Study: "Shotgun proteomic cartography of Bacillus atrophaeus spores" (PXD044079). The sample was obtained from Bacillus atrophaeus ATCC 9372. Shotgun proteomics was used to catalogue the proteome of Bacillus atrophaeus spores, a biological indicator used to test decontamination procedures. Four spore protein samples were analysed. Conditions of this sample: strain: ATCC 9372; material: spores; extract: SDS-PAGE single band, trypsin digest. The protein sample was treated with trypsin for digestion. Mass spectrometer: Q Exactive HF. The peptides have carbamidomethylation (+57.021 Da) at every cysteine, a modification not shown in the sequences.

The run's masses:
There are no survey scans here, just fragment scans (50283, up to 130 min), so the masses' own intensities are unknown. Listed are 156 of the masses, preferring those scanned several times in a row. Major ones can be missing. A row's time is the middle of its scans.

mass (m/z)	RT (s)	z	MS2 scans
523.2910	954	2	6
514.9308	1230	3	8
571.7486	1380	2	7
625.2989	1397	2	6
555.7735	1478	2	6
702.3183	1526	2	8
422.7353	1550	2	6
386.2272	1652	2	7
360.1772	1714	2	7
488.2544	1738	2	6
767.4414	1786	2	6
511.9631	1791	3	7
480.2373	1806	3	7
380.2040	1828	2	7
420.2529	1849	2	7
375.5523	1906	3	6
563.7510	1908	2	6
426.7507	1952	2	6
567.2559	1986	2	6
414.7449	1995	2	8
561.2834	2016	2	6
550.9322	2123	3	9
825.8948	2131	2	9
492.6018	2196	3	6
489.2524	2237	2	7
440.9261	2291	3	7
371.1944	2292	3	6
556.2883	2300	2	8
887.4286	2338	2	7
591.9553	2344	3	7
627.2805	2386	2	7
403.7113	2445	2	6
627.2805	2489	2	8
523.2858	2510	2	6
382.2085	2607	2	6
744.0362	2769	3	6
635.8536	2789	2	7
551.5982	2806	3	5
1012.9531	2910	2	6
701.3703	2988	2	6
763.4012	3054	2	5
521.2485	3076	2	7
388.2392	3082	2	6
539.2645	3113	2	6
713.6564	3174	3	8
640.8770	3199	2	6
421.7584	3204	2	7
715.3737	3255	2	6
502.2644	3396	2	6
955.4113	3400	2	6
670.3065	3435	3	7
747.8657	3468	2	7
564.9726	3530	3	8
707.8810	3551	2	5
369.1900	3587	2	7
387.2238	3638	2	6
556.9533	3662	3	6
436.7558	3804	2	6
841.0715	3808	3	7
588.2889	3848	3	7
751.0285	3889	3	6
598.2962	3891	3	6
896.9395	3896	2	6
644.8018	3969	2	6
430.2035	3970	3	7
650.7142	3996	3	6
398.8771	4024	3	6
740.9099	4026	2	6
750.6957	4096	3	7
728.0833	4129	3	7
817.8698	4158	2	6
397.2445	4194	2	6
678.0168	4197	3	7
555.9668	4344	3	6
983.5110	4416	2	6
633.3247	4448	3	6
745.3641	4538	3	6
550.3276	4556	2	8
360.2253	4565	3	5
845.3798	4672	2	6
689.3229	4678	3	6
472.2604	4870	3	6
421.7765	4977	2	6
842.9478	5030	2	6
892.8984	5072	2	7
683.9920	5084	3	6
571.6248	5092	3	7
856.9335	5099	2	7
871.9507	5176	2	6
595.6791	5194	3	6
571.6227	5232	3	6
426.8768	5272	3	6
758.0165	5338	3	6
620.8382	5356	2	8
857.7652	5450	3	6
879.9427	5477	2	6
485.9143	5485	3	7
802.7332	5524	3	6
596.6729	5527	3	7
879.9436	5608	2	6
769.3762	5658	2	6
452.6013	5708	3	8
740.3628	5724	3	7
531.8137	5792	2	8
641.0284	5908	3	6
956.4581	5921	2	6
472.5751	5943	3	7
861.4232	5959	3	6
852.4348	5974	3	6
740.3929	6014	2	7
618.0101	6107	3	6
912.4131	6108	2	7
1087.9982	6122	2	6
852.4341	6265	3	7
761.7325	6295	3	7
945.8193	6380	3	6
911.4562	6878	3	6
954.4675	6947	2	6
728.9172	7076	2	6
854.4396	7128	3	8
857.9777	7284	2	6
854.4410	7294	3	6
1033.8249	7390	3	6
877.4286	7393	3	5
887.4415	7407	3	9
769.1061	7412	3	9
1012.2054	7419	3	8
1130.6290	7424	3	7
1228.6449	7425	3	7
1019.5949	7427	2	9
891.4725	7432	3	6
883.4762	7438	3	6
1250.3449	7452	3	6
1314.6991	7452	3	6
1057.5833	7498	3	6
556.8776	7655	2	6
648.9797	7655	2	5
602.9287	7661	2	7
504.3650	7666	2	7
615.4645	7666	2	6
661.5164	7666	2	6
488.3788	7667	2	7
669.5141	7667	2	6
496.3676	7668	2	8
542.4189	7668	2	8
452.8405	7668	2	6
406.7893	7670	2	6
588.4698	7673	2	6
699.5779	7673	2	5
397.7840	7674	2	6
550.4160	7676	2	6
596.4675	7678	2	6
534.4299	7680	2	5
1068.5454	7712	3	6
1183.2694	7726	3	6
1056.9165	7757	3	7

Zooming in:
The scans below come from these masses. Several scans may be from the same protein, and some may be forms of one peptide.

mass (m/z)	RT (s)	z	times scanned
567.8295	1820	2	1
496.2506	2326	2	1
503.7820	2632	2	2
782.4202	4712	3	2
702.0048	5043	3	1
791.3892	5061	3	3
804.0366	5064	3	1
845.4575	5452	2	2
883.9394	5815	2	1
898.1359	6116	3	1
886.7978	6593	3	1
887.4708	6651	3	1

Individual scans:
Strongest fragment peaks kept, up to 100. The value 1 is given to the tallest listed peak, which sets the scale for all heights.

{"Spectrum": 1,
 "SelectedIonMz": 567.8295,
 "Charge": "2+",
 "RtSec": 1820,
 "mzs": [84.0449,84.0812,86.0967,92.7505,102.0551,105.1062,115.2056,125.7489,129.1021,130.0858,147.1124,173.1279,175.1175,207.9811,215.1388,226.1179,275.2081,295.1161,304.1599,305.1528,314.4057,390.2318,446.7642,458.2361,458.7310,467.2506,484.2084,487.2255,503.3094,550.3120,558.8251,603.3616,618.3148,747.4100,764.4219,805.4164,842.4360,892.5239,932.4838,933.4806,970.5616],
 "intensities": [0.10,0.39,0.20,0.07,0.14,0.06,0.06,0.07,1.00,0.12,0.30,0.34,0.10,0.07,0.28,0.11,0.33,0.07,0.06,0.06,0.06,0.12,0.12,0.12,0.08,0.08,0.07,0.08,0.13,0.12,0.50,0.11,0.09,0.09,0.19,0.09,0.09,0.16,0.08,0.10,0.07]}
Assignments:
y1	147.1124
y2	275.2081
y3	390.2318
y4	503.3094
y6	764.4219
y7	892.5239
y7(2+)	446.7642
y1-18	129.1021
y1-17	130.0858
y6-17	747.4100
b7-18	842.4360
a1	102.0551
a2	215.1388
parent-18(2+)	558.8251
immonium E-18	84.0449
immonium K-17	84.0812
immonium L/I	86.0967
Putative peptide: EIKNFIDKK
Match confidence: 99%
Source protein: Lipoprotein (BATR1942_14285, A0ABN3ZES5)

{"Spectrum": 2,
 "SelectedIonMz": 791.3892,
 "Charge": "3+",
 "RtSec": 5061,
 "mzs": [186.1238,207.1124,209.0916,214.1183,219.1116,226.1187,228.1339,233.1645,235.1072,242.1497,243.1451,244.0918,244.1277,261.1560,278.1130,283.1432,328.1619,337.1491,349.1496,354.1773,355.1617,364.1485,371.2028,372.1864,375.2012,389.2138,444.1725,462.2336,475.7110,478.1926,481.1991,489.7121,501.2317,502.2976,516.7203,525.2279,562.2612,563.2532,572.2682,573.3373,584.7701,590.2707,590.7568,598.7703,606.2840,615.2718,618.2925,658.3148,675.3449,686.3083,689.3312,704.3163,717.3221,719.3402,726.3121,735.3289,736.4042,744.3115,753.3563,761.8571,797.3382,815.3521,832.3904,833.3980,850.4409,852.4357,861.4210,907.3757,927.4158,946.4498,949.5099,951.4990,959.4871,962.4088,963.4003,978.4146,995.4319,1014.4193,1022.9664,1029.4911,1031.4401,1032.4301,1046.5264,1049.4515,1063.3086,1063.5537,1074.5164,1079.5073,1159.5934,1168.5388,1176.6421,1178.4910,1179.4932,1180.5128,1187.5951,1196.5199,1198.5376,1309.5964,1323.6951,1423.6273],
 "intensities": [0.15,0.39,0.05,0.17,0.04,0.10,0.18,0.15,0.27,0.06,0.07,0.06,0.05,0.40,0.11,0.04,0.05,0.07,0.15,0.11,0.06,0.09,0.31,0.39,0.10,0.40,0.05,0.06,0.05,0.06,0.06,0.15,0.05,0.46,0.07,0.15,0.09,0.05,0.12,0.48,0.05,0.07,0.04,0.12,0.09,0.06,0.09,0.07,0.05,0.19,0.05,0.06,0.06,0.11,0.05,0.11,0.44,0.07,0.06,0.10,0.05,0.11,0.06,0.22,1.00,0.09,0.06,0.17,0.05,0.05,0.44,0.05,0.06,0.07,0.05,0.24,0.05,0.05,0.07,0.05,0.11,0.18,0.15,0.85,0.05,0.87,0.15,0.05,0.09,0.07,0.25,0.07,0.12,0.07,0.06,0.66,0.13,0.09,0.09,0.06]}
Assignments:
y2	261.1560
y3	389.2138
y4	502.2976
y5	573.3373
y6	736.4042
y7	850.4409
y8	949.5099
y9	1063.5537
y10	1176.6421
y11	1323.6951
b2	235.1072
b3	364.1485
b4	478.1926
b5	606.2840
b6	735.3289
b8	907.3757
b9	978.4146
b9(2+)	489.7121
b10	1049.4515
b10(2+)	525.2279
b11	1196.5199
b11(2+)	598.7703
b12	1309.5964
b13	1423.6273
b14(2+)	761.8571
y2-18	243.1451
y2-17	244.1277
y3-18	371.2028
y3-17	372.1864
y9-17	1046.5264
y10-17	1159.5934
b6-18	717.3221
b9-17(2+)	481.1991
b10-18	1031.4401
b10-17	1032.4301
b10-17(2+)	516.7203
b11-17	1179.4932
b14-17(2+)	753.3563
b17-17(2+)	927.4158
a2	207.1124
NV-28 internal	186.1238
NV internal	214.1183
AF internal	219.1116
IN internal	228.1339
IQ internal	242.1497
EN internal	244.0918
NY internal	278.1130
NVN internal	328.1619
NYA internal	349.1496
FIN internal	375.2012
NYAI internal	462.2336
ENKE internal	501.2317
Putative peptide: AYENKEGDAAFINVNYAIQNK
Match confidence: 99%
Source protein: Lipoprotein (BATR1942_14285, A0ABN3ZES5)

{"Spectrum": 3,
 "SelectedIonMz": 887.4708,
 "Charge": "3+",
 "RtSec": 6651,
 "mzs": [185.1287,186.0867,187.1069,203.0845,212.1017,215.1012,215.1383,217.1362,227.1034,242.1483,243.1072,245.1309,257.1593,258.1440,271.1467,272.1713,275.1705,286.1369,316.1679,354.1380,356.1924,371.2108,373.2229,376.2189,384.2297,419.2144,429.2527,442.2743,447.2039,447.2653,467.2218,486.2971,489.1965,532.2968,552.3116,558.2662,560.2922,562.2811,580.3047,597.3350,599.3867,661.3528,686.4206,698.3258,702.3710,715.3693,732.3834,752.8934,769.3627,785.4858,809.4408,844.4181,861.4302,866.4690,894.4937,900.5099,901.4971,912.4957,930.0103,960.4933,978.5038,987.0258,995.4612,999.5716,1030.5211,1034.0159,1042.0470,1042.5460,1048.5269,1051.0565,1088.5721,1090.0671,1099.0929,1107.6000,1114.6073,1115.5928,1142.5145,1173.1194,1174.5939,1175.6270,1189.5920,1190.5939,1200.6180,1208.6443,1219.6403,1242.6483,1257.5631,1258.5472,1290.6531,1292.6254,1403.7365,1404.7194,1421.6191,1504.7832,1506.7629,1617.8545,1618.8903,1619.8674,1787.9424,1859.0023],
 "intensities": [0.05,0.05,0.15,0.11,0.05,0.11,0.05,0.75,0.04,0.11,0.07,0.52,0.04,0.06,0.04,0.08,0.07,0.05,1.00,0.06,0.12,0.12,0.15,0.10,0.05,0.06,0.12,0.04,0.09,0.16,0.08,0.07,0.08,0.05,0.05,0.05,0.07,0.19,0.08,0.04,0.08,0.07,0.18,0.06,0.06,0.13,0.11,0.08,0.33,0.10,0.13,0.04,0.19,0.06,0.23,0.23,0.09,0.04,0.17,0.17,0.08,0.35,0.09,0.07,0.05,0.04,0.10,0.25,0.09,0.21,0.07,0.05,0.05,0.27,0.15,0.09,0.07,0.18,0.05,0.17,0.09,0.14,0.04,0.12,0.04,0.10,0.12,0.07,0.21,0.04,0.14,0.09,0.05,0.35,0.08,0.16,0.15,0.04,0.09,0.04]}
Assignments:
y2	275.1705
y3	376.2189
y5	562.2811
y6	661.3528
y7	732.3834
y8	861.4302
y9	960.4933
y11	1175.6270
y12	1290.6531
y13	1403.7365
y13(2+)	702.3710
y14	1504.7832
y14(2+)	752.8934
y15	1617.8545
y15(2+)	809.4408
y17(2+)	894.4937
y18	1859.0023
y18(2+)	930.0103
y19(2+)	987.0258
y20(2+)	1051.0565
y22(2+)	1173.1194
y23(2+)	1208.6443
b2	245.1309
b3	316.1679
b4	447.2039
b5	560.2922
y2-18	257.1593
y2-17	258.1440
y7-17	715.3693
y19-17(2+)	978.5038
y20-18(2+)	1042.0470
y20-17(2+)	1042.5460
y21-17(2+)	1099.0929
a2	217.1362
a4	419.2144
a5	532.2968
LA internal	185.1287
NA internal	186.0867
VD-28 internal	187.1069
AM internal	203.0845
VD internal	215.1012
IT internal	215.1383
LQ internal	242.1483
QN internal	243.1072
AVD internal	286.1369
LQN internal	356.1924
LAML internal	429.2527
Putative peptide: MLAMLQNAGLITLDSKVEAVDATQK
Match confidence: 99%
Source protein: Lipoprotein (BATR1942_14285, A0ABN3ZES5)
Likely co-fragmented peptide: HVGQFEAPEFDYQDVDVSLITPR, charge 3, m/z 888.10; its peaks: y2 272.1713, y5 599.3867, y6 686.4206, b6 698.3258, b7 769.3627, y7 785.4858, y8 900.5099, b9 995.4612, y10 1114.6073

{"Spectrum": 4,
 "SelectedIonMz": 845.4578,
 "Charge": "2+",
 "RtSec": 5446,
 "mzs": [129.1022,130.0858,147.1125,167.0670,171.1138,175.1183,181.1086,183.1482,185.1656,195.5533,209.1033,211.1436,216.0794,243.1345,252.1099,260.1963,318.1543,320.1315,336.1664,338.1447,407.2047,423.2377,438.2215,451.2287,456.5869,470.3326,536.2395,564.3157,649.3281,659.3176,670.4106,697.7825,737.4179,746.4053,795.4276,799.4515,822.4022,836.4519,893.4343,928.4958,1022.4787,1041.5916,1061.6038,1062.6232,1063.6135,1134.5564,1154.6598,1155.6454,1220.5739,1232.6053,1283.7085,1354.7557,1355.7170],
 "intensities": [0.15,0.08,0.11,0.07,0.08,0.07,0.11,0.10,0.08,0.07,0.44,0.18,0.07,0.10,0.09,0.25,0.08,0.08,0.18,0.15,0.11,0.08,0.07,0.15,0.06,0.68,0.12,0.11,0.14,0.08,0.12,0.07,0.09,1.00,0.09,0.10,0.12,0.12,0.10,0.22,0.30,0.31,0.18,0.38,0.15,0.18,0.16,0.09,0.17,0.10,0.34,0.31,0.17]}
Assignments:
y1	147.1125
y2	260.1963
y4	470.3326
y6	670.4106
y7	799.4515
y8	928.4958
y9	1041.5916
y10	1154.6598
y11	1283.7085
y12	1354.7557
y13(2+)	746.4053
b3	336.1664
b4	407.2047
b5	536.2395
b6	649.3281
b11	1220.5739
b12(2+)	659.3176
y1-18	129.1022
y1-17	130.0858
b3-18	318.1543
a2	171.1138
parent-18(2+)	836.4519
HA-28 internal	181.1086
PL-28 internal	183.1482
HA internal	209.1033
PL internal	211.1436
EI internal	243.1345
HAE internal	338.1447
HAEI internal	451.2287
Putative peptide: TPHAEILEEAEPLLK
Match confidence: 99%
Source protein: Lipoprotein (BATR1942_14285, A0ABN3ZES5)

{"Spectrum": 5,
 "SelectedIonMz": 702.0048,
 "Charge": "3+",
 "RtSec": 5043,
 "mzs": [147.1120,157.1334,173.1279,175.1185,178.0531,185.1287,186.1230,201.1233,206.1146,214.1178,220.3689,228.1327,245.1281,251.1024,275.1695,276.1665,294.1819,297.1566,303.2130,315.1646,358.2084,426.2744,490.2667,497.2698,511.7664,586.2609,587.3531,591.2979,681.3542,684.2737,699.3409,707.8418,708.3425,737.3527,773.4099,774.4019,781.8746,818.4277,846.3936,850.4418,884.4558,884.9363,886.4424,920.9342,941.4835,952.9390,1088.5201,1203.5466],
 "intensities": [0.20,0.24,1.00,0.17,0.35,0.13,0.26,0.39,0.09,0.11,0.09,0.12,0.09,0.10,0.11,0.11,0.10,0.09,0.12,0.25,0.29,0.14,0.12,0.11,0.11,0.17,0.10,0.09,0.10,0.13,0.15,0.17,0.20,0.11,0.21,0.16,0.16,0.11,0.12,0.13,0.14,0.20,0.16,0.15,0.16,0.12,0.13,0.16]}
Assignments:
y3	358.2084
y5	587.3531
y5(2+)	294.1819
y7	773.4099
y9	1088.5201
y10	1203.5466
b2	201.1233
b3	315.1646
y8-18	884.4558
b3-18	297.1566
a2	173.1279
Putative peptide: TVNVEGGMLDWEGETKPKN
Match confidence: 90%
Source protein: YtwF (BATR1942_12925, A0ABM5M0H9)

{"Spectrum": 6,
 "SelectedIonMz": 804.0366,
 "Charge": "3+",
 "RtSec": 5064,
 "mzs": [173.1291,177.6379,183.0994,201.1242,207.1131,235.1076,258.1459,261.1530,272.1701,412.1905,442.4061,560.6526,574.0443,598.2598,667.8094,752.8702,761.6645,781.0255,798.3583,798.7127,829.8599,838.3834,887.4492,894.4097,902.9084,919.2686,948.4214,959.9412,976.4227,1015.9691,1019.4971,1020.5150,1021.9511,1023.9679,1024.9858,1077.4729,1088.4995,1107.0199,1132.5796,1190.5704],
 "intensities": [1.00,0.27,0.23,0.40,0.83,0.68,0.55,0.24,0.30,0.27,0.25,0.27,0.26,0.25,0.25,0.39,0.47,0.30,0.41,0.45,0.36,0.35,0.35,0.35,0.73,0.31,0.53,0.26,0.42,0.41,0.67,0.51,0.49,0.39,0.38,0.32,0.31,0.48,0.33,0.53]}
Assignments: nothing assigned
Putative peptide: not identified

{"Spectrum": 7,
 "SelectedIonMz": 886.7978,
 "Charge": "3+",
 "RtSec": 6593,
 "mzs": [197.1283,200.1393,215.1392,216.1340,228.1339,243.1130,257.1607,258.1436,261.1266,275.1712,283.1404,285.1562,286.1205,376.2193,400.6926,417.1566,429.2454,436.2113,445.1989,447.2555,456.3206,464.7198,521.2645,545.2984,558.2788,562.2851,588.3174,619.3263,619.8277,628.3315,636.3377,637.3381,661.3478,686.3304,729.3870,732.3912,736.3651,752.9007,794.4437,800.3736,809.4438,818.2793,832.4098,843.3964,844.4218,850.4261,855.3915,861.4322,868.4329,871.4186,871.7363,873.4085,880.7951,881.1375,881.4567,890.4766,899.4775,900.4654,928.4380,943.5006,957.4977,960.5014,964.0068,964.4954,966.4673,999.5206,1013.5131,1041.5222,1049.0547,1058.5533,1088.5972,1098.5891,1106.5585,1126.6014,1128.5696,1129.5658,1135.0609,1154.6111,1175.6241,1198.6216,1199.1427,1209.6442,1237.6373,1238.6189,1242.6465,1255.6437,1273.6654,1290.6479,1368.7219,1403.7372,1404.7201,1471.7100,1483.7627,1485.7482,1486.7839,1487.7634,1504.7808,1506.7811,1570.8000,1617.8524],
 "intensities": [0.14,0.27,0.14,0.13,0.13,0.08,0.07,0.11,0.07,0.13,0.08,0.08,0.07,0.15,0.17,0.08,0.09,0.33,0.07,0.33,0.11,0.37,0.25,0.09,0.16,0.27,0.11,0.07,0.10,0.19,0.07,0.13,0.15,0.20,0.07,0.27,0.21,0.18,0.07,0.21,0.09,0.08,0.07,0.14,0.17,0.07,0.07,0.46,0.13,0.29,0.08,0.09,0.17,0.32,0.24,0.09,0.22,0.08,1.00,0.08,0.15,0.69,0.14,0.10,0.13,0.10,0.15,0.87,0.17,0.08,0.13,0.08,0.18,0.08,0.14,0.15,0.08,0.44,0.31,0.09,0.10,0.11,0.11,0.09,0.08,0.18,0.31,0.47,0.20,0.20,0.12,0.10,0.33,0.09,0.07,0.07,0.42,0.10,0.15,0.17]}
Assignments: nothing assigned
Putative peptide: none found

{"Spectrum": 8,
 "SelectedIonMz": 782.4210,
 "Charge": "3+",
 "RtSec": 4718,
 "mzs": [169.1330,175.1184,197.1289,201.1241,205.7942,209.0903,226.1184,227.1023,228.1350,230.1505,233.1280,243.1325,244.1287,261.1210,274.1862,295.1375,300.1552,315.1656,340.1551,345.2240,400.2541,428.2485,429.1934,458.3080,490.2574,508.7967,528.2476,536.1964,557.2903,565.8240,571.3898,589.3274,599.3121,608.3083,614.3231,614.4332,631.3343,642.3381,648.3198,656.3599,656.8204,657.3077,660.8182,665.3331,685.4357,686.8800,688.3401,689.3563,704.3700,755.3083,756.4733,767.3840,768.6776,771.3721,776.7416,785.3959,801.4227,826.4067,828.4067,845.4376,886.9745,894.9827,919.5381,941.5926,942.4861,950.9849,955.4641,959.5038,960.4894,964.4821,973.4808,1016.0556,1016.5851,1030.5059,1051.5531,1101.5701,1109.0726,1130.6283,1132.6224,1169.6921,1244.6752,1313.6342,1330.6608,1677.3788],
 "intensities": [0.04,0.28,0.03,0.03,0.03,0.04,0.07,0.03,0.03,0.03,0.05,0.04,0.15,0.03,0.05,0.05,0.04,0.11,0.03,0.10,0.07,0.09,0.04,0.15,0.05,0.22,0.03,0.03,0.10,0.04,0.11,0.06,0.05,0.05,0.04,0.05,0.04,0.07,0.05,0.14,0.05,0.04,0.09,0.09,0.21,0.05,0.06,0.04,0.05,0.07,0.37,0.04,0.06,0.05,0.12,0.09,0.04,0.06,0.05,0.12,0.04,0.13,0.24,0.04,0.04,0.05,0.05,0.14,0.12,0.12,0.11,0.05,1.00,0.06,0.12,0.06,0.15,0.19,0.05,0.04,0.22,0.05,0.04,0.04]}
Assignments:
y1	175.1184
y2	274.1862
y3	345.2240
y4	458.3080
y5	571.3898
y6	685.4357
y7	756.4733
y8	919.5381
y9	1016.5851
y9(2+)	508.7967
y10	1130.6283
y10(2+)	565.8240
y11	1244.6752
y12(2+)	686.8800
y15(2+)	845.4376
y16(2+)	894.9827
y17(2+)	959.5038
y18(2+)	1016.0556
y19(2+)	1051.5531
y20(2+)	1109.0726
b2	244.1287
b3	315.1656
b4	428.2485
b5	557.2903
b6	656.3599
b7	785.3959
b9	973.4808
b10	1101.5701
b11(2+)	608.3083
b12(2+)	665.3331
y11-17(2+)	614.3231
y17-17(2+)	950.9849
b2-18	226.1184
b2-17	227.1023
b7-18	767.3840
b9-18	955.4641
b11-18(2+)	599.3121
b12-17(2+)	656.8204
a4	400.2541
parent-17(3+)	776.7416
NI internal	228.1350
TK internal	230.1505
PY-28 internal	233.1280
IE internal	243.1325
PY internal	261.1210
DAI internal	300.1552
DAIE internal	429.1934
Putative peptide: KDAIEVESTKNNPYANIIAVR
Match confidence: 99%
Source protein: Lipoprotein (BATR1942_14285, A0ABN3ZES5)

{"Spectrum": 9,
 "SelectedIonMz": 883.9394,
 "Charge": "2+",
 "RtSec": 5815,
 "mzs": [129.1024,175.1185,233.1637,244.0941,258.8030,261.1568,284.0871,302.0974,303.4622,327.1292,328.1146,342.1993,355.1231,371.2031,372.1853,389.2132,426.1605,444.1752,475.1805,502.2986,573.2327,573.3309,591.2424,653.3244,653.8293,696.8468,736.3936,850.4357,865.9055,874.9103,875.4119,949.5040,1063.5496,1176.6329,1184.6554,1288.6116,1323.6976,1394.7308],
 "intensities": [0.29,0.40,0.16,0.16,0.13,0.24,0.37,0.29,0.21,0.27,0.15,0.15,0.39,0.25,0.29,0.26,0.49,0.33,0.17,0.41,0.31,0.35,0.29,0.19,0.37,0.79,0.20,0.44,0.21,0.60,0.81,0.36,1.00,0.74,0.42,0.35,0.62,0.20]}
Relative to scan 2, the neutral mass is about 605.28 Da lighter. Shared peaks include scan 2's y4, y5, y6, y7, y8, y9, y10 and y11. Shifted by that mass: scan 2's b8 to 302.0974 (b3 here), b10 to 444.1752 (b5 here), b11 to 591.2424 (b6 here).
Assignments:
y2	261.1568
y3	389.2132
y4	502.2986
y5	573.3309
y6	736.3936
y7	850.4357
y8	949.5040
y9	1063.5496
y10	1176.6329
y11	1323.6976
y12	1394.7308
b3	302.0974
b5	444.1752
b6	591.2424
y1-18	129.1024
y3-18	371.2031
y3-17	372.1853
b3-18	284.0871
b4-18	355.1231
b5-18	426.1605
b6-18	573.2327
parent-17(2+)	875.4119
GDA internal	244.0941
Putative peptide: EGDAAFINVNYAIQNK
Match confidence: 99%
Source protein: Lipoprotein (BATR1942_14285, A0ABN3ZES5)

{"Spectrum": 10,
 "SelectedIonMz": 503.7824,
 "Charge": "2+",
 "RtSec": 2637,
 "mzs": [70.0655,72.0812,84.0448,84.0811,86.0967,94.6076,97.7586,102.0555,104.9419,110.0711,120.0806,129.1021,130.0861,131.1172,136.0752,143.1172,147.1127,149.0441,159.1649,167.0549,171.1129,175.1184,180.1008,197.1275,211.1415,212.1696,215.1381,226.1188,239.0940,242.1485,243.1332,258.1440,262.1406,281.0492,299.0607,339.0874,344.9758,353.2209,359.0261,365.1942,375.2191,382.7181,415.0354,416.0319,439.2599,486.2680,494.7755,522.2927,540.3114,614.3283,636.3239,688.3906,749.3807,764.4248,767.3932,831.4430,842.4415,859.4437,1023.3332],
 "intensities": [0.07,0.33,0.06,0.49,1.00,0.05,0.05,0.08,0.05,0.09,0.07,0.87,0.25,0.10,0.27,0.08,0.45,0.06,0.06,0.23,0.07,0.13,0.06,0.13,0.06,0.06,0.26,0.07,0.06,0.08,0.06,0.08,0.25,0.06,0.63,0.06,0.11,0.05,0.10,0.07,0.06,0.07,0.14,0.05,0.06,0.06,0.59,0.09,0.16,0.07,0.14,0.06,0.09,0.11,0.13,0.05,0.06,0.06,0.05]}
Relative to scan 1, the neutral mass is about 128.09 Da lighter. Recurring here: scan 1's y1. Shifted by that mass, divided by the ion's charge: scan 1's y3 to 262.1406 (y2 here), y4 to 375.2191 (y3 here), y6 to 636.3239 (y5 here), y7 to 764.4248 (y6 here), y7(2+) to 382.7181 (y6(2+) here).
Assignments:
y1	147.1127
y2	262.1406
y3	375.2191
y4	522.2927
y5	636.3239
y6	764.4248
y6(2+)	382.7181
y7(2+)	439.2599
b2	243.1332
y1-18	129.1021
y1-17	130.0861
b3-18	353.2209
b5-18	614.3283
b7-18	842.4415
a1	102.0555
a2	215.1381
parent-18(2+)	494.7755
immonium E-18	84.0448
immonium K-17	84.0811
immonium L/I	86.0967
immonium F	120.0806
Putative peptide: EIKNFIDK
Match confidence: 99%
Source protein: Lipoprotein (BATR1942_14285, A0ABN3ZES5)

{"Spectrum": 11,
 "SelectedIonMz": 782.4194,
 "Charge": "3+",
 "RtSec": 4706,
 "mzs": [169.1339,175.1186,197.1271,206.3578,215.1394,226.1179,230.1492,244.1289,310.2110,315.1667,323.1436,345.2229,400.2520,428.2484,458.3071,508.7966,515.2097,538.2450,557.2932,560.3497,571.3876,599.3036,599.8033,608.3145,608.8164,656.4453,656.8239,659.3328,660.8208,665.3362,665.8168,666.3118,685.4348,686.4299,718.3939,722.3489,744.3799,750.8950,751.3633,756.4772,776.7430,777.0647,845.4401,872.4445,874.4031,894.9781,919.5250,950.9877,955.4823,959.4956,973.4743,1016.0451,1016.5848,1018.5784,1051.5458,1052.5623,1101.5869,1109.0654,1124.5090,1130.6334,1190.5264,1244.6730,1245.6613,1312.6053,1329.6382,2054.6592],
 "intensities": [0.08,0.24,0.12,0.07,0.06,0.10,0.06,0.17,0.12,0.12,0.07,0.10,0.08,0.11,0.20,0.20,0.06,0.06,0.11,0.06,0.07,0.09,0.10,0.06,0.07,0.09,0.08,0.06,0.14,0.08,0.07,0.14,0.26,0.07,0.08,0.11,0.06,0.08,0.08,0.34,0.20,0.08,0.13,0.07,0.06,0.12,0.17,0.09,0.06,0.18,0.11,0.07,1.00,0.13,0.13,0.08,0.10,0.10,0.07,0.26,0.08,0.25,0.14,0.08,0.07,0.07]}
The same precursor as scan 8 and at about the same time. Shared peaks include scan 8's y10, y11, y15(2+), y16(2+), y17(2+), y18(2+), y19(2+) and y20(2+).
Assignments:
y1	175.1186
y3	345.2229
y4	458.3071
y5	571.3876
y6	685.4348
y7	756.4772
y8	919.5250
y9	1016.5848
y9(2+)	508.7966
y10	1130.6334
y11	1244.6730
y15(2+)	845.4401
y16(2+)	894.9781
y17(2+)	959.4956
y18(2+)	1016.0451
y19(2+)	1051.5458
y20(2+)	1109.0654
b2	244.1289
b3	315.1667
b4	428.2484
b5	557.2932
b8	872.4445
b9	973.4743
b10	1101.5869
b11(2+)	608.3145
b12	1329.6382
b12(2+)	665.3362
y17-17(2+)	950.9877
b2-18	226.1179
b9-18	955.4823
b11-18(2+)	599.3036
b11-17(2+)	599.8033
b12-17(2+)	656.8239
a4	400.2520
parent-17(3+)	776.7430
TK internal	230.1492
b11(2+) M+1	608.8164
Putative peptide: KDAIEVESTKNNPYANIIAVR
Match confidence: 99%
Source protein: Lipoprotein (BATR1942_14285, A0ABN3ZES5)

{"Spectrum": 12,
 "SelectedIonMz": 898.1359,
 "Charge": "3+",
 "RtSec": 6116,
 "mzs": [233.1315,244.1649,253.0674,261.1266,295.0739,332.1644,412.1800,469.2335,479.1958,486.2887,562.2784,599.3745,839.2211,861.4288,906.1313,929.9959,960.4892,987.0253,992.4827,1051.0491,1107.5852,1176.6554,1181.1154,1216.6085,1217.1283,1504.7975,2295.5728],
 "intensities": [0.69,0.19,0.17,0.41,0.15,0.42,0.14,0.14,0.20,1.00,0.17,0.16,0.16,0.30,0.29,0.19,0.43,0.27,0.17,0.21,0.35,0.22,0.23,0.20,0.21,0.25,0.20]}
Compared with scan 3, the neutral mass is about 32.00 Da heavier. Recurring here: scan 3's y5, y8, y9, y14, y18(2+), y19(2+) and y20(2+). Shifted by that mass: that scan's b4 to 479.1958.
Assignments:
y5	562.2784
y8	861.4288
y9	960.4892
y14	1504.7975
y18(2+)	929.9959
y19(2+)	987.0253
y20(2+)	1051.0491
y21(2+)	1107.5852
y22(2+)	1181.1154
y23(2+)	1216.6085
b2	261.1266
b3	332.1644
b4	479.1958
a2	233.1315
Putative peptide: M(+15.99)LAM(+15.99)LQNAGLITLDSKVEAVDATQK
Match confidence: 90%
Source protein: Lipoprotein (BATR1942_14285, A0ABN3ZES5)

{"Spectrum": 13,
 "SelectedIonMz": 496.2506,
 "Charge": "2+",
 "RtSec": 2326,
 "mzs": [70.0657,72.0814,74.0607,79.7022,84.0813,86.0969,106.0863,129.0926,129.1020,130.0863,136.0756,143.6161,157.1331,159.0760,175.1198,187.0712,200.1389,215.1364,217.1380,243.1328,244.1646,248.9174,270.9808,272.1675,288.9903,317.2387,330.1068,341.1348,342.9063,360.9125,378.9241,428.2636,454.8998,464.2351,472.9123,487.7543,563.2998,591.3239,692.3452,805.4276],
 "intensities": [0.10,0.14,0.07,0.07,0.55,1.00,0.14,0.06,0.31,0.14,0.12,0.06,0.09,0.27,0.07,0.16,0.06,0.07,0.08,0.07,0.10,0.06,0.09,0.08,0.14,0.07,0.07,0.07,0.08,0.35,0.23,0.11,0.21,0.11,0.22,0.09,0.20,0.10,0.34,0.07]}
Assignments:
y4	464.2351
y5	563.2998
y6	692.3452
y7	805.4276
b2	187.0712
y1-18	129.1020
y1-17	130.0863
a2	159.0760
immonium V	72.0814
immonium T	74.0607
immonium K-17	84.0813
immonium L/I	86.0969
Putative peptide: DAIEVESTK
Match confidence: 99%
Source protein: Lipoprotein (BATR1942_14285, A0ABN3ZES5)

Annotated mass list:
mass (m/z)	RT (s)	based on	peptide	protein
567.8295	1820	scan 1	EIKNFIDKK	Lipoprotein (A0ABN3ZES5)
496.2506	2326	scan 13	DAIEVESTK	Lipoprotein (A0ABN3ZES5)
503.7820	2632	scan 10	EIKNFIDK	Lipoprotein (A0ABN3ZES5)
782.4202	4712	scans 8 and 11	KDAIEVESTKNNPYANIIAVR	Lipoprotein (A0ABN3ZES5)
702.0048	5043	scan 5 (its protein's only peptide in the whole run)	TVNVEGGMLDWEGETKPKN	YtwF (A0ABM5M0H9) (rests on one peptide)
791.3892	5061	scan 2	AYENKEGDAAFINVNYAIQNK	Lipoprotein (A0ABN3ZES5)
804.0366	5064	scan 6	unknown	-
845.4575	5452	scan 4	TPHAEILEEAEPLLK	Lipoprotein (A0ABN3ZES5)
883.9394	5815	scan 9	EGDAAFINVNYAIQNK	Lipoprotein (A0ABN3ZES5)
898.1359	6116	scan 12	M(+15.99)LAM(+15.99)LQNAGLITLDSKVEAVDATQK	Lipoprotein (A0ABN3ZES5)
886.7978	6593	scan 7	unknown	-
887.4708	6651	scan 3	MLAMLQNAGLITLDSKVEAVDATQK	Lipoprotein (A0ABN3ZES5)

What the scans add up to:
- Scans 1, 2, 3, 4, 8, 9, 10, 11, 12 and 13: 8 peptides of Lipoprotein (BATR1942_14285, A0ABN3ZES5). These scans cover residues 38-52, 143-167, 189-209, 214-234 and 254-262 of its 272 residues.